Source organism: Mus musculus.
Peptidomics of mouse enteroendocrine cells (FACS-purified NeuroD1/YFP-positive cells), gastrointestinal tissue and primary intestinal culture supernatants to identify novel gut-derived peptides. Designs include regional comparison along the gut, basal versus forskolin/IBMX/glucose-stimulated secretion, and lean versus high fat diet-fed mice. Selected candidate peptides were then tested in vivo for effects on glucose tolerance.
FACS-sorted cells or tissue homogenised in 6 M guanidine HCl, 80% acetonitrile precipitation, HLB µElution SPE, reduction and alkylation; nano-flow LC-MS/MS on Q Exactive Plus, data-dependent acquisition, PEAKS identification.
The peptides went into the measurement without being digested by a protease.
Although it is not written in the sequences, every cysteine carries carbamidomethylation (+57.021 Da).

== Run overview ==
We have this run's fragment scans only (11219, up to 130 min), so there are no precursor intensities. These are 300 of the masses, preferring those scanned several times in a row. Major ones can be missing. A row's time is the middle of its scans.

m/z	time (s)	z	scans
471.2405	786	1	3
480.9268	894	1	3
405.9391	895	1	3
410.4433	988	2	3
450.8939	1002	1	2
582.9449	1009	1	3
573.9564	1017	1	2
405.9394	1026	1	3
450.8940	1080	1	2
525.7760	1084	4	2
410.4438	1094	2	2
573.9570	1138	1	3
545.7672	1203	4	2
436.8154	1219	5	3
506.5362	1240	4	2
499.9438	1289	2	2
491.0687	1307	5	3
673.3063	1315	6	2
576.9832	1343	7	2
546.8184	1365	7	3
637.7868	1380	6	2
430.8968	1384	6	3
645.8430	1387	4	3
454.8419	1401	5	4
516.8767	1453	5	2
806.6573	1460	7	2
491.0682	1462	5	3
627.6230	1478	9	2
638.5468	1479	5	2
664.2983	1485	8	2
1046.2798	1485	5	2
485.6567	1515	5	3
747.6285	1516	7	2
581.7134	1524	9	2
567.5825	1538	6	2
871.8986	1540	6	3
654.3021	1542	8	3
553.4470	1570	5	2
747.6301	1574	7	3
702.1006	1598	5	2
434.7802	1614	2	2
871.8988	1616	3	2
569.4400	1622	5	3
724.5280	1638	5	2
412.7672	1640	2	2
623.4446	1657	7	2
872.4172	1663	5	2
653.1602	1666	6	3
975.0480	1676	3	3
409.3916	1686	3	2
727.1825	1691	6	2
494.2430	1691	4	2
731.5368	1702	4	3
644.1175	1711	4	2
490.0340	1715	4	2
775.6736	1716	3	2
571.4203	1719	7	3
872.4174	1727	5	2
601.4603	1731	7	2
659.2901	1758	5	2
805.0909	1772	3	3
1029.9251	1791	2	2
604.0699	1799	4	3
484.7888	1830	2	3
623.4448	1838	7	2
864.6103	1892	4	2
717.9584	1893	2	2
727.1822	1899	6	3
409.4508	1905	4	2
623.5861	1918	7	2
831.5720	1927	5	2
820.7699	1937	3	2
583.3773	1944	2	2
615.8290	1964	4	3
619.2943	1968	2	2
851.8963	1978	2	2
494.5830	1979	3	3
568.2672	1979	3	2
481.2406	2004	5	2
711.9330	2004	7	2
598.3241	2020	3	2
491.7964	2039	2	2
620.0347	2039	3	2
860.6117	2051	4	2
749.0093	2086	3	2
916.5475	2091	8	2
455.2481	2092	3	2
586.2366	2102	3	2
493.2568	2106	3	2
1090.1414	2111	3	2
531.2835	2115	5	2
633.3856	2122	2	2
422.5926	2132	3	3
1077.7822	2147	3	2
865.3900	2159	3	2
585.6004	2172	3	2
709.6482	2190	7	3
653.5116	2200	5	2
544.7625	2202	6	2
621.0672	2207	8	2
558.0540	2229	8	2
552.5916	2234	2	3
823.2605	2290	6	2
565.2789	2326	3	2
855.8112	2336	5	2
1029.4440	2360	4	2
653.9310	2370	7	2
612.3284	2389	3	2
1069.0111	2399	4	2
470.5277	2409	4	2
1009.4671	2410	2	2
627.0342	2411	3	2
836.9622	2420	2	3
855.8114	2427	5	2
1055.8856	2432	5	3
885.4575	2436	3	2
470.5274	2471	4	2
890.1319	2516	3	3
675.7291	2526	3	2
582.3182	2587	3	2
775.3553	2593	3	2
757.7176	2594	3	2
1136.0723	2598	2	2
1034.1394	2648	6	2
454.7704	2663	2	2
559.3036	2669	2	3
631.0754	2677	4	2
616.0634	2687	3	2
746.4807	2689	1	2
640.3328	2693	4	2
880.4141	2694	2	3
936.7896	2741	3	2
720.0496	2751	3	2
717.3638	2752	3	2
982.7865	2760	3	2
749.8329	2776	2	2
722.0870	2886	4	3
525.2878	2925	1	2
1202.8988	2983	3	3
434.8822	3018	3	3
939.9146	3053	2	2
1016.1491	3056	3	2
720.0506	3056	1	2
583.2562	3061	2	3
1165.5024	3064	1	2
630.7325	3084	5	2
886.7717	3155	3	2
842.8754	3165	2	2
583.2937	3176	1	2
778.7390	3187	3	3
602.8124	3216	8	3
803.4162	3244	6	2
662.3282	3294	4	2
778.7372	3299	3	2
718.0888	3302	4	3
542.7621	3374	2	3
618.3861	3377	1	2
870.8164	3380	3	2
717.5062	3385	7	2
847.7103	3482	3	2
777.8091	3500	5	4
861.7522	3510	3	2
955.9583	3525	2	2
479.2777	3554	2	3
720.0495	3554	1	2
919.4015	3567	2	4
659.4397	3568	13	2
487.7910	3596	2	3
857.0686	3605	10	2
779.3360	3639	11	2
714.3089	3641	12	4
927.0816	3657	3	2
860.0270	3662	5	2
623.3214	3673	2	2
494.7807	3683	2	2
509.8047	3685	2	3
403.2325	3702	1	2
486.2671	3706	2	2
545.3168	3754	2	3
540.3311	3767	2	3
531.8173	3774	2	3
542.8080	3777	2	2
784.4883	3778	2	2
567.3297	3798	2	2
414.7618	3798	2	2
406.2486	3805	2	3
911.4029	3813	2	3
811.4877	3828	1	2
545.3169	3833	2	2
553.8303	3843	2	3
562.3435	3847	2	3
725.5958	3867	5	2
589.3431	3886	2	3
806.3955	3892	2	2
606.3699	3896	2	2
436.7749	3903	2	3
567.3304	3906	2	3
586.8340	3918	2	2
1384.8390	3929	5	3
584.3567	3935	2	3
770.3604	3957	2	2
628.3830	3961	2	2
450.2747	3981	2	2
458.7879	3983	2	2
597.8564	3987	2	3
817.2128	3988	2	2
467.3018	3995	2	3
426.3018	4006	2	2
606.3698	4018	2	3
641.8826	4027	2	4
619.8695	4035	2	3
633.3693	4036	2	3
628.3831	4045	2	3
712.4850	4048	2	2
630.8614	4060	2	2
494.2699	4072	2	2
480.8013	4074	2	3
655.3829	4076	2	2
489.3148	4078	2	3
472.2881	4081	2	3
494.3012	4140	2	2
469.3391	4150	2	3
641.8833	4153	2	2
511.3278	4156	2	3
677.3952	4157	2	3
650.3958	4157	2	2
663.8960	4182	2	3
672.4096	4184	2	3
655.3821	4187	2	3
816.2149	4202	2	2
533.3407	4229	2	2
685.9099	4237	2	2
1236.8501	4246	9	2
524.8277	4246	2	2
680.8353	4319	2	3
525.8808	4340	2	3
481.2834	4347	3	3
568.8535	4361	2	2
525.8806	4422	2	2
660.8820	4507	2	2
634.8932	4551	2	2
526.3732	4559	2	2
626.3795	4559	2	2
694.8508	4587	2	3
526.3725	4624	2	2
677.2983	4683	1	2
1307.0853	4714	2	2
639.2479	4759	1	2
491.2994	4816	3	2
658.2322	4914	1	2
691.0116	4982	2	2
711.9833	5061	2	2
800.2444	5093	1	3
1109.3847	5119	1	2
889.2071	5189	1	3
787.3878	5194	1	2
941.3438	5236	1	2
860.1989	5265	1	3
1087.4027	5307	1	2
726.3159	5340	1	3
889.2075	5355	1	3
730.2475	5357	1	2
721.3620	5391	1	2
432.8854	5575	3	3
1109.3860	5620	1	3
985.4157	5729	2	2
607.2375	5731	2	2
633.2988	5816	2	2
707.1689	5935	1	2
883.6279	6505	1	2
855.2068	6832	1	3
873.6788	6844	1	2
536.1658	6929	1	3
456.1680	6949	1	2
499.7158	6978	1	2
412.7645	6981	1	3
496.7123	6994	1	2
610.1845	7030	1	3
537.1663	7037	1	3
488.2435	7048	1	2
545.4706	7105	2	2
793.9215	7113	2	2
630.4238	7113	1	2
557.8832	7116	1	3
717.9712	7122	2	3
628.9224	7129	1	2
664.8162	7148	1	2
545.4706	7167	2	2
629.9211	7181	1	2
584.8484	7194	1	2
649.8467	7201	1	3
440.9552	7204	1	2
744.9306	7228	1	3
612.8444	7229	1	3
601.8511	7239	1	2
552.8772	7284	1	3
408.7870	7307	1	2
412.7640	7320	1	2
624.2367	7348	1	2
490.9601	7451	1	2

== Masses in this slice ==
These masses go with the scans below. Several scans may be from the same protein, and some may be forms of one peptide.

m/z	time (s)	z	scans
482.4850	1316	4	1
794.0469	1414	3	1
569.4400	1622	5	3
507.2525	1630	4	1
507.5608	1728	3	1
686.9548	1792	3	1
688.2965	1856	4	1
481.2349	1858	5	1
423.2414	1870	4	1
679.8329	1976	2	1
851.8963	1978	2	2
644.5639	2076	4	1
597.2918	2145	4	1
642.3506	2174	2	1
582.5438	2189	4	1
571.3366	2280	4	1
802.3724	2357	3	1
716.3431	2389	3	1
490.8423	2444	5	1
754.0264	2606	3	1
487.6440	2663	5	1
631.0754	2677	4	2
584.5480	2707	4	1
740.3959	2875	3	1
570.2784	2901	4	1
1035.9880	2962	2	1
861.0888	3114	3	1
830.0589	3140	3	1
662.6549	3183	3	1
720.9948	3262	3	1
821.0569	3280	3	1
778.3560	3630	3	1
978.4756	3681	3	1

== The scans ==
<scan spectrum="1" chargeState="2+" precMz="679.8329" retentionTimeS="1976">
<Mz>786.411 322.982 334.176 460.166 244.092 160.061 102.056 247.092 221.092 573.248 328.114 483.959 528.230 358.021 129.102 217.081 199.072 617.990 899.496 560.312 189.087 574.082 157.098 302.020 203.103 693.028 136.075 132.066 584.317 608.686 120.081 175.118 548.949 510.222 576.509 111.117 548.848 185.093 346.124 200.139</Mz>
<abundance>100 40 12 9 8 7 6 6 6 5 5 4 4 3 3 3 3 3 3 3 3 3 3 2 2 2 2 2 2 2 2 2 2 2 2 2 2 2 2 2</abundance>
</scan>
Peptide call: DTENIPENSLAR (95%)
Fragment matches: {"786.411": "y_7+", "460.166": "b_4+", "244.092": "int EN", "102.056": "immonium E", "573.248": "b_5+", "328.114": "b_3-H2O+", "217.081": "b_2+", "199.072": "b_2-H2O+", "899.496": "y_8+", "560.312": "y_5+", "189.087": "a_2+", "175.118": "y_1+", "346.124": "b_3+"}

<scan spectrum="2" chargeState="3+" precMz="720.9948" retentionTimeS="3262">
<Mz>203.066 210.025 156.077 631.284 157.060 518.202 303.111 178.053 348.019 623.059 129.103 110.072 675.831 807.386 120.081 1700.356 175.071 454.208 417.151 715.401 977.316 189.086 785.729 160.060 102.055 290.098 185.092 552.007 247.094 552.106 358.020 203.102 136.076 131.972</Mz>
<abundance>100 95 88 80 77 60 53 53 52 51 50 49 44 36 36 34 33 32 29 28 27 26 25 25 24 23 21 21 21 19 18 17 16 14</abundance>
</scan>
Peptide call: SDSEEDVRALEADLLTNM[Oxidation]H (90%)
Fragment matches: {"203.066": "b_2+", "156.077": "y_1+", "631.284": "y_5+", "518.202": "y_4+", "303.111": "y_2+", "110.072": "immonium H", "175.071": "a_2+", "417.151": "y_3+", "102.055": "immonium E", "290.098": "b_3+"}

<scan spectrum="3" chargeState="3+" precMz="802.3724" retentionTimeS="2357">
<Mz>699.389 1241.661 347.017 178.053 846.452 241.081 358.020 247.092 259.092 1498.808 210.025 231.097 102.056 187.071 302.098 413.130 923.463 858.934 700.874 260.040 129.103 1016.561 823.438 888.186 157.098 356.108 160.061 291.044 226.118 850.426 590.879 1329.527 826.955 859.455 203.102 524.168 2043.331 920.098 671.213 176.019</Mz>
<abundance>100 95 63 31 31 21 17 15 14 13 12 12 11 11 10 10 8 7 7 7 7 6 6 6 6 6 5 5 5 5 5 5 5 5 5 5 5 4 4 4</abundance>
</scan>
Peptide call: EEDGEEAM[Oxidation]VGTPQGLFPQGGKGR (90%)
Fragment matches: {"699.389": "y_7+", "1241.661": "y_12+", "846.452": "y_8+", "241.081": "b_2-H2O+", "259.092": "b_2+", "1498.808": "y_15+", "231.097": "a_2+", "102.056": "a_1+", "187.071": "int GE", "302.098": "int EDG", "413.130": "b_4-H2O+", "923.463": "y_18++", "858.934": "y_17++", "129.103": "int VG-CO", "1016.561": "y_10+", "823.438": "y_16++", "157.098": "int VG", "356.108": "b_3-H2O+", "226.118": "int PQ", "850.426": "y_17-NH3++", "671.213": "b_6-H2O+"}

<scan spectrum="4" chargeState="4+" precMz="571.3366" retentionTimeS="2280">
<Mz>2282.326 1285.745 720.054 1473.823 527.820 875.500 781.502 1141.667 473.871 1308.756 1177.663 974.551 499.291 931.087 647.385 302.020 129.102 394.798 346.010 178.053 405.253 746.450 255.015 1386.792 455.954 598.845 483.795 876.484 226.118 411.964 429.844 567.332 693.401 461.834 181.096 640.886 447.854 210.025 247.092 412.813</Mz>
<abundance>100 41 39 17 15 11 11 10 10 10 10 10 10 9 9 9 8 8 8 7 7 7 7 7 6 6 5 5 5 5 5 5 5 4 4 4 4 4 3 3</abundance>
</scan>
Peptide call: TRKVPQVSTPTLVEVSRSLGK (90%)
Fragment matches: {"2282.326": "precursor+", "1285.745": "y_12+", "1473.823": "y_14+", "875.500": "y_8+", "1141.667": "precursor++", "1308.756": "b_12+", "1177.663": "b_11-H2O+", "974.551": "y_9+", "499.291": "b_9++", "647.385": "y_6+", "129.102": "y_1-H2O+", "405.253": "b_7++", "746.450": "y_7+", "1386.792": "y_13+", "693.401": "b_6-NH3+"}

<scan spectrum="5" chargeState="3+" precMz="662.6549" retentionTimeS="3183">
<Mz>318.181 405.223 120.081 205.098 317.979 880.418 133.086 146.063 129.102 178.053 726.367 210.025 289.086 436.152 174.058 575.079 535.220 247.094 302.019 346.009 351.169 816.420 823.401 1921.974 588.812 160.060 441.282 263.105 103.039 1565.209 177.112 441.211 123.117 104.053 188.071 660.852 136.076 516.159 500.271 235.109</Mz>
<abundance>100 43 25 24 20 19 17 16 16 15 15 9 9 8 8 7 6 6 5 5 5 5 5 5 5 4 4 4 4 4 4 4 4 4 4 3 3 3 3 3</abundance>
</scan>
Peptide call: [Acetyl]-MDFVMKQALGGATKDM[Oxidation]GK (90%)
Fragment matches: {"120.081": "immonium F", "880.418": "y_9+", "146.063": "a_1+", "129.102": "y_1-H2O+", "726.367": "y_14++", "289.086": "b_2+", "436.152": "b_3+", "174.058": "b_1+", "535.220": "b_4+", "351.169": "y_3+", "816.420": "y_9-CH4SO+", "823.401": "y_8+", "441.282": "int KQAL", "104.053": "immonium M", "660.852": "y_13++"}

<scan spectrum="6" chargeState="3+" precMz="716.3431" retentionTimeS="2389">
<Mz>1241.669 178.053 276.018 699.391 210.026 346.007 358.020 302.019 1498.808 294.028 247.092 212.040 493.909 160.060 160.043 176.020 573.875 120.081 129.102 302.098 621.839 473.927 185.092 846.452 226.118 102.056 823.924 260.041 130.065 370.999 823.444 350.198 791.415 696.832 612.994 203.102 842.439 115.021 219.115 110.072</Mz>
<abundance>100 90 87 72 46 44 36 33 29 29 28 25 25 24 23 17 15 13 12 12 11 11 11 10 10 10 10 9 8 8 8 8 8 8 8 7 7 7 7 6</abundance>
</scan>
Against scan 3, the neutral mass is about 258.09 Da lighter. The peaks in common include scan 3's y_7+, y_8+, y_12+ and y_15+.
Peptide call: DGEEAM[Oxidation]VGTPQGLFPQGGKGR (90%)
Fragment matches: {"1241.669": "y_12+", "699.391": "y_7+", "1498.808": "y_15+", "120.081": "immonium F", "302.098": "b_3+", "846.452": "y_8+", "102.056": "immonium E", "350.198": "y_7++"}

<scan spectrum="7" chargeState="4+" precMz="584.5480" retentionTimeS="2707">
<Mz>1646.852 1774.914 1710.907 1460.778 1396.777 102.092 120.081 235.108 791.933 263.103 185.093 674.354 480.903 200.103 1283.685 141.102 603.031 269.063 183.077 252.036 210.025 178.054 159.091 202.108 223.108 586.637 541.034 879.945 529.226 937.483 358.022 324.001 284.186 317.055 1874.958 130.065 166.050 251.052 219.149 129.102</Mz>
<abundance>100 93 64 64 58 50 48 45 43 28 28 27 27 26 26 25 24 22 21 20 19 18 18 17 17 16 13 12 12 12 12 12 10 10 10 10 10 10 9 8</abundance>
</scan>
Peptide call: AQDFVQWLM[Oxidation]NTKRNRNNIA (90%)
Fragment matches: {"1646.852": "y_13+", "1774.914": "y_14+", "1710.907": "y_14-CH4SO+", "1460.778": "y_12+", "1396.777": "y_12-CH4SO+", "120.081": "immonium F", "674.354": "y_11++", "200.103": "b_2+", "183.077": "b_2-NH3+", "159.091": "immonium W"}

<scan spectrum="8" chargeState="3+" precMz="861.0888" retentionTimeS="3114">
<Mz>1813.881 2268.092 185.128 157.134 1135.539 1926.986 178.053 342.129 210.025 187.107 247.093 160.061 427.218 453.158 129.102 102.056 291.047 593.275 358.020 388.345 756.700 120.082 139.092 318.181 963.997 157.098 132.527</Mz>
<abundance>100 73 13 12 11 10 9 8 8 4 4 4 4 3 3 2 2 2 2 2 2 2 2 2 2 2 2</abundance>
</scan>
Peptide call: ALEPEDLPQAAEQDEMRLELQR (60%)
Fragment matches: {"1813.881": "y_15+", "2268.092": "y_19+", "185.128": "b_2+", "157.134": "a_2+", "1926.986": "y_16+", "342.129": "int PED", "102.056": "immonium E", "756.700": "y_19+++", "963.997": "y_16++"}

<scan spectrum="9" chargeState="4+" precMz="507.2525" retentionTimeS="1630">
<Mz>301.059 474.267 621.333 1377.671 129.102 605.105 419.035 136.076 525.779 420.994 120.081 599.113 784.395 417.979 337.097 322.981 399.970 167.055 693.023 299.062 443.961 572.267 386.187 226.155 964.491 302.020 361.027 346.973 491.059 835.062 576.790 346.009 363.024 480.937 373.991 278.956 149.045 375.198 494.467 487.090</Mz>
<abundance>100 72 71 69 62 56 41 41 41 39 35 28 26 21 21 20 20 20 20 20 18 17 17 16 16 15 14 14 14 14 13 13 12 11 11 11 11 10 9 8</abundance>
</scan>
Peptide call: PKCPKCDKEVYFAERV (90%)
Fragment matches: {"474.267": "y_4+", "621.333": "y_5+", "136.076": "immonium Y", "120.081": "immonium F", "784.395": "y_6+", "572.267": "b_9++", "386.187": "b_3+", "226.155": "b_2+"}

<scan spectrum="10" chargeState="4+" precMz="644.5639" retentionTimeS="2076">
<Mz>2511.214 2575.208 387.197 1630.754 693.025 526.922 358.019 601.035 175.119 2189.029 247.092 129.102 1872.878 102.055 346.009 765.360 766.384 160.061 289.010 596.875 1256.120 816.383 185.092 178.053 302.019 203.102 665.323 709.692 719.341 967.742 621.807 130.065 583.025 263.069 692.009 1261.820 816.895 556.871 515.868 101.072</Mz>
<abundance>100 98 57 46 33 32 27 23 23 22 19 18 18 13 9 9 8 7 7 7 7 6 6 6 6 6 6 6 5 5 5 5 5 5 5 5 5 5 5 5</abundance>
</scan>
Peptide call: M[Oxidation]DQLAKELTAEKRLEGEDDPDR (90%)
Fragment matches: {"2575.208": "precursor+", "387.197": "y_3+", "1630.754": "y_14+", "175.119": "y_1+", "2189.029": "b_19+", "1872.878": "y_16+", "102.055": "immonium E", "765.360": "y_13++", "665.323": "y_11++", "263.069": "b_2+", "692.009": "b_18+++", "101.072": "immonium Q"}

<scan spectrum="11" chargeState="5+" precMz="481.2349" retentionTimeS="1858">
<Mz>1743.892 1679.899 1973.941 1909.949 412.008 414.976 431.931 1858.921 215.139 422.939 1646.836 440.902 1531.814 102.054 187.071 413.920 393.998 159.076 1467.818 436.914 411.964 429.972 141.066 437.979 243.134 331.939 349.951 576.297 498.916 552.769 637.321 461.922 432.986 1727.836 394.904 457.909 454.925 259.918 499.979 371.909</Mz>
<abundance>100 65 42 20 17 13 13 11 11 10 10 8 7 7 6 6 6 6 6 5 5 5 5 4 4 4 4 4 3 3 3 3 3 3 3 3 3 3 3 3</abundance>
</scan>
Peptide call: LEGEDDPDRSM[Oxidation]KLSFRTRAY (90%)
Fragment matches: {"1743.892": "y_14+", "1679.899": "y_14-CH4SO+", "1973.941": "y_16+", "1909.949": "y_16-CH4SO+", "1858.921": "y_15+", "215.139": "a_2+", "1646.836": "y_13+", "1531.814": "y_12+", "102.054": "immonium E", "187.071": "int EG", "159.076": "int EG-CO", "1467.818": "y_12-CH4SO+", "243.134": "b_2+"}

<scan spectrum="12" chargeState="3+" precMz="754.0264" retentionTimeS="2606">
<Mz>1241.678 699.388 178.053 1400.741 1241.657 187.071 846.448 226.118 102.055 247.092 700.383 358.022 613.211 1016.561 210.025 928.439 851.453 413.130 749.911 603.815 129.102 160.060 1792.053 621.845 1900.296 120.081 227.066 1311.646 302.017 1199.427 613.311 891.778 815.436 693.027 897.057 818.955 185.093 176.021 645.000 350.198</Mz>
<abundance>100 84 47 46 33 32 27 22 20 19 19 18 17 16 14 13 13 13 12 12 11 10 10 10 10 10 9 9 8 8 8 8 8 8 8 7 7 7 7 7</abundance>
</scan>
Against scan 6, the neutral mass is about 113.05 Da heavier. The peaks in common include that scan's y_7+, y_7++, y_8+ and y_12+.
Peptide call: EDGEEAMVGTPQGLFPQGGKGR (90%)
Fragment matches: {"1241.678": "y_12+", "699.388": "y_7+", "187.071": "int GE", "846.448": "y_8+", "226.118": "int PQ", "102.055": "a_1+", "700.383": "y_14++", "613.211": "b_6-H2O+", "1016.561": "y_10+", "413.130": "b_4-H2O+", "749.911": "y_15++", "120.081": "immonium F", "227.066": "b_2-H2O+", "815.436": "y_16++", "350.198": "y_7++"}

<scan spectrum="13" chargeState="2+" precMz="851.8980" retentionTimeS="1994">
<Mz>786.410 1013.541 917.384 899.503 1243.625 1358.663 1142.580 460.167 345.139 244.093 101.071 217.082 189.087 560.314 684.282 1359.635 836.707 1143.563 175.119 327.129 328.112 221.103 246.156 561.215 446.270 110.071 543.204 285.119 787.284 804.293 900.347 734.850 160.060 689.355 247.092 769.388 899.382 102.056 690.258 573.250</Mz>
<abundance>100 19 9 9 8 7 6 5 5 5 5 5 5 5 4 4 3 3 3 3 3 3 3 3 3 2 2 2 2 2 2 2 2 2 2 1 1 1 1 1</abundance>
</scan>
Compared with scan 1, the neutral mass is about 344.13 Da heavier. The peaks in common include that scan's y_1+, y_5+ and y_7+. Moved by the same mass: scan 1's b_2+ to 561.215 (b_5+ here), b_3+ to 690.258 (b_6+ here), b_4+ to 804.293 (b_7+ here), b_5+ to 917.384 (b_8+ here), y_8+ to 1243.625 (y_11+ here).
Peptide call: SEQDTENIPENSLAR (99%)
Fragment matches: {"786.410": "y_7+", "1013.541": "y_9+", "917.384": "b_8+", "1243.625": "y_11+", "1358.663": "y_12+", "1142.580": "y_10+", "460.167": "b_4+", "345.139": "b_3+", "244.093": "int QD", "101.071": "immonium Q", "217.082": "b_2+", "189.087": "a_2+", "560.314": "y_5+", "175.119": "y_1+", "327.129": "b_3-H2O+", "328.112": "b_3-NH3+", "246.156": "y_2+", "561.215": "b_5+", "446.270": "y_4+", "543.204": "b_5-H2O+", "804.293": "b_7+", "734.850": "y_13-H2O++", "689.355": "y_6+", "769.388": "y_7-NH3+", "899.382": "b_8-H2O+", "102.056": "immonium E", "690.258": "b_6+"}

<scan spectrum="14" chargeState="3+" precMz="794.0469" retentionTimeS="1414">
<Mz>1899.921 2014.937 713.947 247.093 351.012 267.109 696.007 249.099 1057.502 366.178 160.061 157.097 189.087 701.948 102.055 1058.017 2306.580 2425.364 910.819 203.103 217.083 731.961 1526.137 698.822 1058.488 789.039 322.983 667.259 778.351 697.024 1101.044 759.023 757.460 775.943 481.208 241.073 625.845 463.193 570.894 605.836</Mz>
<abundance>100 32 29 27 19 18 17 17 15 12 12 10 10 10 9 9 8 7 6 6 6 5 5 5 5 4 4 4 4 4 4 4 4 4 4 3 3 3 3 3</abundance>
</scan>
Peptide call: EHVDPQATGDSERGLSAQQQAR (60%)
Fragment matches: {"1899.921": "y_18+", "2014.937": "y_19+", "267.109": "b_2+", "249.099": "b_2-H2O+", "1057.502": "y_20++", "366.178": "b_3+", "189.087": "int SE-CO", "102.055": "a_1+", "217.083": "int SE", "481.208": "b_4+", "463.193": "b_4-H2O+"}

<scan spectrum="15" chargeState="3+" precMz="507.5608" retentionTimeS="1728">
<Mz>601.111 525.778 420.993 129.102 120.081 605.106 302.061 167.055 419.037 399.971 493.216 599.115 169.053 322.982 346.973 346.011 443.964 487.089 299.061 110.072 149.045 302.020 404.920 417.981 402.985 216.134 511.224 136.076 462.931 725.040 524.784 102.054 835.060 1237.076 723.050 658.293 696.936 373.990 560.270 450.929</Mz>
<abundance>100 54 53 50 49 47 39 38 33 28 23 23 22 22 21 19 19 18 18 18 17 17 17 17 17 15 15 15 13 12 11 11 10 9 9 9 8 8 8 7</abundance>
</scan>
Peptide call: HSQGTFTSDYSKY (90%)
Fragment matches: {"120.081": "immonium F", "493.216": "b_5-H2O+", "110.072": "immonium H", "511.224": "b_5+", "136.076": "immonium Y", "658.293": "b_6+", "560.270": "y_4+"}

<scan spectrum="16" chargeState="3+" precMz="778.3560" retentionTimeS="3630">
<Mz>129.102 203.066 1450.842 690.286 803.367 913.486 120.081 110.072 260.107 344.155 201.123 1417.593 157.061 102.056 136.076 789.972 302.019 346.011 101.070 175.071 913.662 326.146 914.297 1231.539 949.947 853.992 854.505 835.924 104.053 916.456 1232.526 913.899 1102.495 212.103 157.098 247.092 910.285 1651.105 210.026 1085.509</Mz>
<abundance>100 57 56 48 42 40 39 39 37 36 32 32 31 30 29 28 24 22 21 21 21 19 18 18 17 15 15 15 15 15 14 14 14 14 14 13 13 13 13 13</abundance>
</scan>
Against scan 2, the neutral mass is about 172.08 Da heavier. Shared peaks include scan 2's b_2+. Shifted by that mass: scan 2's y_4+ to 690.286 (y_6+ here), y_5+ to 803.367 (y_7+ here).
Peptide call: SDSEEDVRALEADLLTNMHTS (90%)
Fragment matches: {"203.066": "b_2+", "690.286": "y_6+", "803.367": "y_7+", "110.072": "immonium H", "344.155": "y_3+", "1417.593": "b_13+", "102.056": "immonium E", "175.071": "a_2+", "326.146": "y_3-H2O+", "1231.539": "b_11+", "835.924": "y_15++", "104.053": "immonium M", "916.456": "y_8+", "1102.495": "b_10+"}

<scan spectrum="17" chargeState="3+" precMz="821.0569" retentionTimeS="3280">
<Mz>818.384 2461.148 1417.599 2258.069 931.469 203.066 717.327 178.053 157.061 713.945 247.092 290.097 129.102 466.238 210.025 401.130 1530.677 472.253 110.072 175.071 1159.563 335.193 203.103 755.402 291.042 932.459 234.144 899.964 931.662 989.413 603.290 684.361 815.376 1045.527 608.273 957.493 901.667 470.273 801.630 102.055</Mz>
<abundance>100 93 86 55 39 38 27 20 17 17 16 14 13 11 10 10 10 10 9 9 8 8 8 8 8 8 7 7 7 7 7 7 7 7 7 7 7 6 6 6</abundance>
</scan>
Compared with scan 16, the neutral mass is about 128.10 Da heavier. Shared peaks include that scan's b_2+ and b_13+. Shifted by that mass, divided by the ion's charge: that scan's y_3+ to 472.253 (y_4+ here), y_6+ to 818.384 (y_7+ here), y_7+ to 931.469 (y_8+ here), y_15++ to 899.964 (y_16++ here).
Peptide call: SDSEEDVRALEADLLTNMHTSK (99%)
Fragment matches: {"818.384": "y_7+", "2461.148": "precursor+", "1417.599": "b_13+", "931.469": "y_8+", "203.066": "b_2+", "717.327": "y_6+", "290.097": "b_3+", "129.102": "y_1-H2O+", "466.238": "y_8++", "401.130": "b_4-H2O+", "1530.677": "b_14+", "472.253": "y_4+", "110.072": "immonium H", "175.071": "a_2+", "1159.563": "y_10+", "335.193": "y_3+", "234.144": "y_2+", "899.964": "y_16++", "989.413": "b_9+", "603.290": "y_5+", "815.376": "precursor-NH3+++", "957.493": "y_17++", "470.273": "int RALE", "102.055": "immonium E"}

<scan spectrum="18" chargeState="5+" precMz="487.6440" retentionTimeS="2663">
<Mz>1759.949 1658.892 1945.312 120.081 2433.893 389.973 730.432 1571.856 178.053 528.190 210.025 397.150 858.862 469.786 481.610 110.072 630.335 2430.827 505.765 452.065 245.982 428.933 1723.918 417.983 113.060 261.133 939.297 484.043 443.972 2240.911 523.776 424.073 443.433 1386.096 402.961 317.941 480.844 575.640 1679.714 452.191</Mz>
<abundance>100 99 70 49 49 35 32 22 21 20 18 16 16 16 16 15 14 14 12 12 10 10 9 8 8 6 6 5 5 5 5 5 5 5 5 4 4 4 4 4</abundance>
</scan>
Peptide call: HSDGMFTSELSRLQDSARLQR (90%)
Fragment matches: {"1759.949": "y_15+", "1658.892": "y_14+", "120.081": "immonium F", "730.432": "y_6+", "1571.856": "y_13+", "528.190": "b_5+", "397.150": "b_4+", "481.610": "y_12+++", "110.072": "immonium H", "484.043": "precursor-H2O^5"}

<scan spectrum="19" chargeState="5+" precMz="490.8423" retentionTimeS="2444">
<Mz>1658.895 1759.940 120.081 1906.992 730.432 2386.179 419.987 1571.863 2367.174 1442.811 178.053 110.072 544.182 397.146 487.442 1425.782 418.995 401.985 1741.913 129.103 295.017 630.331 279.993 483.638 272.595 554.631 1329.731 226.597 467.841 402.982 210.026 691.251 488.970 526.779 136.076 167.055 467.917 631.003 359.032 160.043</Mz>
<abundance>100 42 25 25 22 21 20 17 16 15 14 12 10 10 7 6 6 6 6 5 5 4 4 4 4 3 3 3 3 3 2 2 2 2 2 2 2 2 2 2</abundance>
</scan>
Relative to scan 18, the neutral mass is about 15.99 Da heavier. The peaks in common include scan 18's b_4+, y_6+, y_13+, y_14+ and y_15+. Moved by the same mass: that scan's b_5+ to 544.182.
Peptide call: HSDGM[Oxidation]FTSELSRLQDSARLQR (90%)
Fragment matches: {"1658.895": "y_14+", "1759.940": "y_15+", "120.081": "immonium F", "730.432": "y_6+", "1571.863": "y_13+", "1442.811": "y_12+", "110.072": "immonium H", "544.182": "b_5+", "397.146": "b_4+", "487.442": "precursor-NH3^5", "1425.782": "y_12-NH3+", "272.595": "b_5++", "1329.731": "y_11+", "691.251": "b_6+"}

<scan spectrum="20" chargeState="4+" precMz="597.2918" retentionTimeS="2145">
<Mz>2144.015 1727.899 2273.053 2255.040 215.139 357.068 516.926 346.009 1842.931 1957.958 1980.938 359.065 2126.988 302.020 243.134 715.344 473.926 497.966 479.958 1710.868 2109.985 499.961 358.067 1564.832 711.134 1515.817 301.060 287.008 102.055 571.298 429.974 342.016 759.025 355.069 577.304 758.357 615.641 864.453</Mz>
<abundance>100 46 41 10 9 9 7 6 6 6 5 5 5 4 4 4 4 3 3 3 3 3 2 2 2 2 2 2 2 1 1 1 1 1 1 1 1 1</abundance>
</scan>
Compared with scan 11, this peptide measures about 16.00 Da lighter. The peaks in common include that scan's b_2+. Shifted by that mass: scan 11's y_12+ to 1515.817, y_14+ to 1727.899, y_15+ to 1842.931, y_16+ to 1957.958.
Peptide call: LEGEDDPDRSMKLSFRTRAY (90%)
Fragment matches: {"2144.015": "y_18+", "1727.899": "y_14+", "2273.053": "y_19+", "2255.040": "y_19-H2O+", "215.139": "a_2+", "1842.931": "y_15+", "1957.958": "y_16+", "2126.988": "y_18-NH3+", "243.134": "b_2+", "715.344": "y_18+++", "1710.868": "y_14-NH3+", "1515.817": "y_12+", "102.055": "immonium E", "758.357": "y_19+++", "864.453": "y_14++"}

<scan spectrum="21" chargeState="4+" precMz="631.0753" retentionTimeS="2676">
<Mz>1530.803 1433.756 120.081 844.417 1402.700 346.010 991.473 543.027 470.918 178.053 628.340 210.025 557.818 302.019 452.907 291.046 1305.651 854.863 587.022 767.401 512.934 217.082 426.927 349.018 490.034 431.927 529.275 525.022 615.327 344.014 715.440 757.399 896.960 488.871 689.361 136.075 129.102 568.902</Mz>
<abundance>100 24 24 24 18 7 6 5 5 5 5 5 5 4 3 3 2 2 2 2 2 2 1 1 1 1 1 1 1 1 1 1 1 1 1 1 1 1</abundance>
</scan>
Peptide call: [Acetyl]-ATRGTVTDFPGFDGRADAEVLRK (90%)
Fragment matches: {"1530.803": "y_14+", "1433.756": "y_13+", "120.081": "immonium F", "844.417": "b_8+", "991.473": "b_9+", "628.340": "b_6+", "557.818": "y_10++", "217.082": "int TD", "529.275": "b_5+", "615.327": "y_11++", "715.440": "y_6+", "757.399": "y_14-NH3++", "896.960": "y_16++", "129.102": "y_1-H2O+"}

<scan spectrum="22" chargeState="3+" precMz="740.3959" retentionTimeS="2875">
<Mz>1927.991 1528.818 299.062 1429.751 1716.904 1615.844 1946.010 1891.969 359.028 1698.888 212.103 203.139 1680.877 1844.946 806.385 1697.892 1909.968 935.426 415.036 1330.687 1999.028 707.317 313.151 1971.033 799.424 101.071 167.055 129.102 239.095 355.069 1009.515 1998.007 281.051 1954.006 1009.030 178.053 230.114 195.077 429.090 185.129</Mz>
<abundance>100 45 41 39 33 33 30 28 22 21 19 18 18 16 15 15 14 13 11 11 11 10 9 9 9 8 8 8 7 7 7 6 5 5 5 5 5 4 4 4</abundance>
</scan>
Peptide call: KEACFAVEGPKLVVSTQTALA (99%)
Fragment matches: {"1927.991": "b_18-H2O+", "1528.818": "b_14+", "1429.751": "b_13+", "1716.904": "b_16+", "1615.844": "b_15+", "1946.010": "b_18+", "1698.888": "b_16-H2O+", "212.103": "int TQ-H2O", "203.139": "y_2+", "1844.946": "b_17+", "806.385": "b_7+", "935.426": "b_8+", "1330.687": "b_12+", "1999.028": "b_19-H2O+", "707.317": "b_6+", "799.424": "b_15-H2O++", "101.071": "immonium Q", "1009.030": "b_19++", "230.114": "int TQ", "185.129": "y_2-H2O+"}

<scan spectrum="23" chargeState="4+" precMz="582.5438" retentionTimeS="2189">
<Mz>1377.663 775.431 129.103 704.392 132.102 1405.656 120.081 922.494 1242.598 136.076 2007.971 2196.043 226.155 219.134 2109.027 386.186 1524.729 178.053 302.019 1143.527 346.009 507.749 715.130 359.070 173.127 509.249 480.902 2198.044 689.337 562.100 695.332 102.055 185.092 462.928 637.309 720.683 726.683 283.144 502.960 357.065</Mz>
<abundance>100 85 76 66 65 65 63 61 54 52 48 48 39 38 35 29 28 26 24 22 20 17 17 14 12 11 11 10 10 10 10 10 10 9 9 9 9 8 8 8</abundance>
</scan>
Against scan 9, the neutral mass is about 301.17 Da heavier. Shared peaks include scan 9's b_2+ and b_3+. Shifted by that mass: scan 9's y_4+ to 775.431 (y_7+ here), y_5+ to 922.494 (y_8+ here).
Peptide call: PKCPKCDKEVYFAERVTSL (99%)
Fragment matches: {"1377.663": "a_11+", "775.431": "y_7+", "704.392": "y_6+", "132.102": "y_1+", "1405.656": "b_11+", "120.081": "immonium F", "922.494": "y_8+", "1242.598": "b_10+", "136.076": "immonium Y", "2007.971": "b_16+", "2196.043": "b_18+", "226.155": "b_2+", "219.134": "y_2+", "2109.027": "b_17+", "386.186": "b_3+", "1143.527": "b_9+", "507.749": "b_8++", "102.055": "immonium E"}

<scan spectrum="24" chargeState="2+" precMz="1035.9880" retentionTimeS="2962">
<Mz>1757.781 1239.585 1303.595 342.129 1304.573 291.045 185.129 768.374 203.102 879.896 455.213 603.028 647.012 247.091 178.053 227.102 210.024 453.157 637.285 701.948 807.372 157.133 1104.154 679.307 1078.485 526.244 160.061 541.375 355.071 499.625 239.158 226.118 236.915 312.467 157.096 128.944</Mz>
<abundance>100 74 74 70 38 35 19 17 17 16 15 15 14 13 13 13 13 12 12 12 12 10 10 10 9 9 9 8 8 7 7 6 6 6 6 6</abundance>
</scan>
Peptide call: ALEPEDLPQAAEQDEM[Oxidation]RL (90%)
Fragment matches: {"1303.595": "y_11+", "342.129": "int PED", "185.129": "b_2+", "768.374": "b_7+", "455.213": "int PEDL", "637.285": "b_6-H2O+", "807.372": "y_6+", "157.133": "a_2+", "679.307": "y_5+", "1078.485": "y_9+"}

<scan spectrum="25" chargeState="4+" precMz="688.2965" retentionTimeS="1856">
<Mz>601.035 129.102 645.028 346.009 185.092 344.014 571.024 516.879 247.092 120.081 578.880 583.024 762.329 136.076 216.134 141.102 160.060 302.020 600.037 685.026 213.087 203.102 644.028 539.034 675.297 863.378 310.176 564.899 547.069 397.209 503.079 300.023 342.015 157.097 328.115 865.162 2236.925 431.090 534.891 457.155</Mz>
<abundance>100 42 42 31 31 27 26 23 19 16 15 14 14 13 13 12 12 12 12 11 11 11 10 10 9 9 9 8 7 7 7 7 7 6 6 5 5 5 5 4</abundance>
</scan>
Peptide call: DPDEMNEDKRHSQGTFTSDYSKY (90%)
Fragment matches: {"185.092": "a_2+", "120.081": "immonium F", "762.329": "y_6+", "136.076": "immonium Y", "213.087": "b_2+", "675.297": "y_5+", "863.378": "y_7+", "310.176": "y_2+", "397.209": "y_3+", "328.115": "b_3+", "457.155": "b_4+"}

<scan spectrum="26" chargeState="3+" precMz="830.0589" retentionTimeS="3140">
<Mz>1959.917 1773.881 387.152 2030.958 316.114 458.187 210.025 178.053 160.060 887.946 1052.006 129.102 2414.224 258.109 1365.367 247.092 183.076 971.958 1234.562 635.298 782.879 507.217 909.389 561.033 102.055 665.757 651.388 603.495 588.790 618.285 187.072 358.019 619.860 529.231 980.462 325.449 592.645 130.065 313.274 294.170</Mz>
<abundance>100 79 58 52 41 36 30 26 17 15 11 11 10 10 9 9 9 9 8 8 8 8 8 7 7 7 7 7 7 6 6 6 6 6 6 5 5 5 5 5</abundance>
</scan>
Peptide call: [Acetyl]-SADAAAGEPLPRLCCLEKGPNGY (90%)
Fragment matches: {"1959.917": "y_17+", "1773.881": "y_15+", "387.152": "b_4+", "2030.958": "y_18+", "316.114": "b_3+", "458.187": "b_5+", "258.109": "int ADA", "183.076": "b_2-H2O+", "971.958": "y_17-NH3++", "507.217": "y_5+", "102.055": "a_1+", "618.285": "y_6-NH3+", "187.072": "int AD", "529.231": "b_6+", "980.462": "y_17++"}

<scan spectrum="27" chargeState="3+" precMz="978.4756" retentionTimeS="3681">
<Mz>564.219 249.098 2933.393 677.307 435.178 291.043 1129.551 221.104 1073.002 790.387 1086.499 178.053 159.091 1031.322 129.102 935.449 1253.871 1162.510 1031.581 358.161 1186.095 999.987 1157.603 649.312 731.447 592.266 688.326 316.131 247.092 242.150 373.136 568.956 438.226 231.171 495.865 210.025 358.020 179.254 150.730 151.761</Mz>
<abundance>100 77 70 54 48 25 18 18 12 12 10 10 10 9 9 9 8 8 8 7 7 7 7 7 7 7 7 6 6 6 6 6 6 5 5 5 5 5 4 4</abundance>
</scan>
Peptide call: [Gln->pyro-Glu]-QHWEIIQEDILDNVNDKNEKEEVI (90%)
Fragment matches: {"564.219": "b_4+", "249.098": "b_2+", "677.307": "b_5+", "435.178": "b_3+", "221.104": "a_2+", "790.387": "b_6+", "159.091": "immonium W", "935.449": "y_16-NH3++", "1162.510": "b_9+", "358.161": "int EDI", "999.987": "y_17-NH3++", "649.312": "a_5+", "316.131": "int WE", "242.150": "int IQ", "373.136": "int QED", "231.171": "y_2+"}

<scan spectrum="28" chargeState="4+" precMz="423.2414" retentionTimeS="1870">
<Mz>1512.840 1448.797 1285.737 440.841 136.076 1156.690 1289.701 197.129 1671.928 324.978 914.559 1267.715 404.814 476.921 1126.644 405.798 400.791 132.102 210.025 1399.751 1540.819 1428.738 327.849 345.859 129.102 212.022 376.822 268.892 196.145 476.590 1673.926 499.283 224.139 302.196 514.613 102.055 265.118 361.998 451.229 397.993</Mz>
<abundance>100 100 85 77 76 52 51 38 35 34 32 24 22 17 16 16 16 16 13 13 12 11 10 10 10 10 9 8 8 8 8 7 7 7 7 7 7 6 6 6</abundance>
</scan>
Peptide call: QLYENKPRRPYIL (90%)
Fragment matches: {"1448.797": "y_11+", "1285.737": "y_10+", "136.076": "immonium Y", "1156.690": "y_9+", "914.559": "y_7+", "1267.715": "y_10-H2O+", "132.102": "y_1+", "1540.819": "b_12-H2O+", "1428.738": "b_11-NH3+", "224.139": "b_2-H2O+", "102.055": "immonium E"}

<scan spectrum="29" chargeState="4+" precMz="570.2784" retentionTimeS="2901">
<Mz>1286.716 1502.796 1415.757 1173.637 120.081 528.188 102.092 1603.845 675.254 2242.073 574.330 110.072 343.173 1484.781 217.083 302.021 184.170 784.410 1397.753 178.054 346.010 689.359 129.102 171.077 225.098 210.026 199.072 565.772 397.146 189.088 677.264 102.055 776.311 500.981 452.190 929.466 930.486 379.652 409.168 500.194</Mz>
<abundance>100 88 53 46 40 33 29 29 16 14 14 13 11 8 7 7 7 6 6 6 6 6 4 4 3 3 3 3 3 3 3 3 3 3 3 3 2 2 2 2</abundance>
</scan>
Against scan 18, the neutral mass is about 156.10 Da lighter. The peaks in common include scan 18's b_4+ and b_5+. Moved by the same mass: that scan's y_6+ to 574.330 (y_5+ here), y_13+ to 1415.757 (y_12+ here), y_14+ to 1502.796 (y_13+ here), y_15+ to 1603.845 (y_14+ here).
Peptide call: HSDGMFTSELSRLQDSARLQ (99%)
Fragment matches: {"1286.716": "y_11+", "1502.796": "y_13+", "1415.757": "y_12+", "1173.637": "y_10+", "120.081": "immonium F", "528.188": "b_5+", "1603.845": "y_14+", "675.254": "b_6+", "574.330": "y_5+", "110.072": "immonium H", "1484.781": "y_13-H2O+", "217.083": "int SE", "1397.753": "y_12-H2O+", "689.359": "y_6+", "171.077": "int TS-H2O", "225.098": "b_2+", "199.072": "int SE-H2O", "565.772": "precursor-H2O++++", "397.146": "b_4+", "189.088": "int TS", "102.055": "immonium E", "776.311": "b_7+", "379.652": "b_7-H2O++", "500.194": "a_5+"}

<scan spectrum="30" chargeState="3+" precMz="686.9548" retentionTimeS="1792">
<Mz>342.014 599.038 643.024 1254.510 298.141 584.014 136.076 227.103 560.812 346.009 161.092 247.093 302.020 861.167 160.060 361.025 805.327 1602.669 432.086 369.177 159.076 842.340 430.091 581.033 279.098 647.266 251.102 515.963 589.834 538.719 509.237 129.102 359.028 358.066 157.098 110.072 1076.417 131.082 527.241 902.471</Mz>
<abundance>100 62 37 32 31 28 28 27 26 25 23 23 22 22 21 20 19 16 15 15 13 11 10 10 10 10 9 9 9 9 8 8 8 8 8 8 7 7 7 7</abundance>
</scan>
Peptide call: YDPEAASAPGSGNPCHEASAA (90%)
Fragment matches: {"1254.510": "y_13+", "136.076": "immonium Y", "161.092": "y_2+", "805.327": "b_8+", "842.340": "y_8+", "279.098": "b_2+", "647.266": "b_6+", "251.102": "a_2+", "110.072": "immonium H"}

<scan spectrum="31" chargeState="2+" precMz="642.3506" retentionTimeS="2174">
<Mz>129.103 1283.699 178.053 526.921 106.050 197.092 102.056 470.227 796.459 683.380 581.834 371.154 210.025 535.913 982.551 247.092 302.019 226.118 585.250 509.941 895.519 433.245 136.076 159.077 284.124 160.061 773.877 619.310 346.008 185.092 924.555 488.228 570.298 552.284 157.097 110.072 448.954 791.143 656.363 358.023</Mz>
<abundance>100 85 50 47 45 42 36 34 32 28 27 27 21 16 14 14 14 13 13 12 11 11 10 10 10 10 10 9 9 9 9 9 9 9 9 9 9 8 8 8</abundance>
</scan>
Peptide call: [Acetyl]-TASSVLLHTGQK (99%)
Fragment matches: {"129.103": "y_1-H2O+", "197.092": "b_2-H2O+", "470.227": "b_5-H2O+", "796.459": "y_7+", "683.380": "y_6+", "371.154": "b_4-H2O+", "982.551": "y_9+", "895.519": "y_8+", "433.245": "y_4+", "284.124": "b_3-H2O+", "488.228": "b_5+", "570.298": "y_5+", "552.284": "y_5-H2O+", "110.072": "immonium H"}

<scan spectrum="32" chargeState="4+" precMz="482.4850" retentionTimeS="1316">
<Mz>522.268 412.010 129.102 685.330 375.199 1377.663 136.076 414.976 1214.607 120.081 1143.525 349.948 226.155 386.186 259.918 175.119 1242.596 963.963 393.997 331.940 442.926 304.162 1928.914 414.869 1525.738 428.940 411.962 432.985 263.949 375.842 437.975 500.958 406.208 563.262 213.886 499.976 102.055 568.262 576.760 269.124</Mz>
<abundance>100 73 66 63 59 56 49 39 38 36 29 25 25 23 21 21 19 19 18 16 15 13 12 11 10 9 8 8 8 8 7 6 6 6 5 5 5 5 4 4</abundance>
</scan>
Relative to scan 9, this peptide measures about 99.07 Da lighter. The peaks in common include scan 9's b_2+ and b_3+. Shifted by that mass: scan 9's y_4+ to 375.199 (y_3+ here), y_5+ to 522.268 (y_4+ here), y_6+ to 685.330 (y_5+ here).
Peptide call: PKCPKCDKEVYFAER (98%)
Fragment matches: {"522.268": "y_4+", "685.330": "y_5+", "375.199": "y_3+", "136.076": "immonium Y", "1214.607": "a_10+", "120.081": "immonium F", "1143.525": "b_9+", "226.155": "b_2+", "386.186": "b_3+", "175.119": "y_1+", "1242.596": "b_10+", "963.963": "precursor++", "304.162": "y_2+", "414.869": "b_10+++", "563.262": "b_9-H2O++", "102.055": "immonium E"}

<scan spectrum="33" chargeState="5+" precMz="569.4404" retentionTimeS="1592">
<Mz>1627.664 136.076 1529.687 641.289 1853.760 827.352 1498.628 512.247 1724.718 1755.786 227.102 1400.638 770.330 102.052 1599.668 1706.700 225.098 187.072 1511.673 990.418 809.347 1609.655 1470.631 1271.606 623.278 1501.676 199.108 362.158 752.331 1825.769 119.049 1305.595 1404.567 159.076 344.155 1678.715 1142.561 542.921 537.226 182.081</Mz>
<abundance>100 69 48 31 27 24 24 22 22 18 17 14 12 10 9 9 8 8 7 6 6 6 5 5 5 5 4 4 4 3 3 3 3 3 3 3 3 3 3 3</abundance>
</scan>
Peptide call: EEALCSTQACPEGWSLWSEWGVCT (60%)
Fragment matches: {"1853.760": "y_15+", "1706.700": "b_15+", "990.418": "b_9+"}

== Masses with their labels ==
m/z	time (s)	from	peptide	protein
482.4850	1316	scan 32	PKCPKCDKEVYFAER	Crip1
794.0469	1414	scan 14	EHVDPQATGDSERGLSAQQQAR (uncertain)	Chga, if the peptide is right
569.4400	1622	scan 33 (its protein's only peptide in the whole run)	EEALCSTQACPEGWSLWSEWGVCT (uncertain)	Sema5b, if the peptide is right (rests on one peptide)
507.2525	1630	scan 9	PKCPKCDKEVYFAERV	Crip1
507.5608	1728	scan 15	HSQGTFTSDYSKY	Gcg
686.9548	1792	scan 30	YDPEAASAPGSGNPCHEASAA	DCD of Homo sapiens, a contaminant
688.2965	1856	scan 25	DPDEMNEDKRHSQGTFTSDYSKY	Gcg
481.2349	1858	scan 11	LEGEDDPDRSM[Oxidation]KLSFRTRAY	Chga
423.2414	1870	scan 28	QLYENKPRRPYIL	Nts
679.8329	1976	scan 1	DTENIPENSLAR	Sct
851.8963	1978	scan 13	SEQDTENIPENSLAR	Sct
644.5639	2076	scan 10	M[Oxidation]DQLAKELTAEKRLEGEDDPDR	Chga
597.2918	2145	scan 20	LEGEDDPDRSMKLSFRTRAY	Chga
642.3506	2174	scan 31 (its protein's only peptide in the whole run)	[Acetyl]-TASSVLLHTGQK	Akr1a1 (rests on one peptide)
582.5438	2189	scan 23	PKCPKCDKEVYFAERVTSL	Crip1
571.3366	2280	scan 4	TRKVPQVSTPTLVEVSRSLGK	ALB of Bos taurus, a contaminant
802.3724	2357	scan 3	EEDGEEAM[Oxidation]VGTPQGLFPQGGKGR	Chga
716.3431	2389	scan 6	DGEEAM[Oxidation]VGTPQGLFPQGGKGR	Chga
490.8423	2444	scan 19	HSDGM[Oxidation]FTSELSRLQDSARLQR	Sct
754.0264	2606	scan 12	EDGEEAMVGTPQGLFPQGGKGR	Chga
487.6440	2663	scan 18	HSDGMFTSELSRLQDSARLQR	Sct
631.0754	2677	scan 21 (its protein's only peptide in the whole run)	[Acetyl]-ATRGTVTDFPGFDGRADAEVLRK	Anxa5 (rests on one peptide)
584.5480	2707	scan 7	AQDFVQWLM[Oxidation]NTKRNRNNIA	Gcg
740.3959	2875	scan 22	KEACFAVEGPKLVVSTQTALA	ALB of Bos taurus, a contaminant
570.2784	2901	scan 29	HSDGMFTSELSRLQDSARLQ	Sct
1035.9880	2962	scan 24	ALEPEDLPQAAEQDEM[Oxidation]RL	Sst
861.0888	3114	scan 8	ALEPEDLPQAAEQDEMRLELQR (uncertain)	Sst, if the peptide is right
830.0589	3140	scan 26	[Acetyl]-SADAAAGEPLPRLCCLEKGPNGY	Nherf1
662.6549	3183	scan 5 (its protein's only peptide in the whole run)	[Acetyl]-MDFVMKQALGGATKDM[Oxidation]GK	Cplx2 (rests on one peptide)
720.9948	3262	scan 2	SDSEEDVRALEADLLTNM[Oxidation]H	Nts
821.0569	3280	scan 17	SDSEEDVRALEADLLTNMHTSK	Nts
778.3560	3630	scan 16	SDSEEDVRALEADLLTNMHTS	Nts
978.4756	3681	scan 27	[Gln->pyro-Glu]-QHWEIIQEDILDNVNDKNEKEEVI	Nts

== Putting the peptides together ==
- Scans 1, 13, 18, 19 and 29: 4 peptides of Secretin (Sct, Q08535). These scans cover residues 32-52 and 62-76 of its 133 residues.
- Scans 2, 16, 17, 27 and 28: 5 peptides of Neurotensin/neuromedin N (Nts, Q9D3P9). These scans cover residues 23-44, 116-139 and 150-162 of its 169 residues.
- Scans 3, 6, 10, 11, 12 and 20: 5 peptides of Chromogranin-A (Chga, P26339). These scans cover residues 311-333 and 361-393 of its 463 residues. Scan 14 may belong here too.
- Scans 4 and 22: 2 peptides of Albumin (ALB, P02769, Bos taurus), a common contaminant. These scans cover residues 435-455 and 587-607 of its 607 residues.
- Scans 7, 15 and 25: 3 peptides of Pro-glucagon (Gcg, P55095). These scans cover residues 43-65 and 71-89 of its 180 residues.
- Scans 9, 23 and 32: 3 peptides of Cysteine-rich protein 1 (Crip1, P63254). These scans cover residues 2-20 of its 77 residues.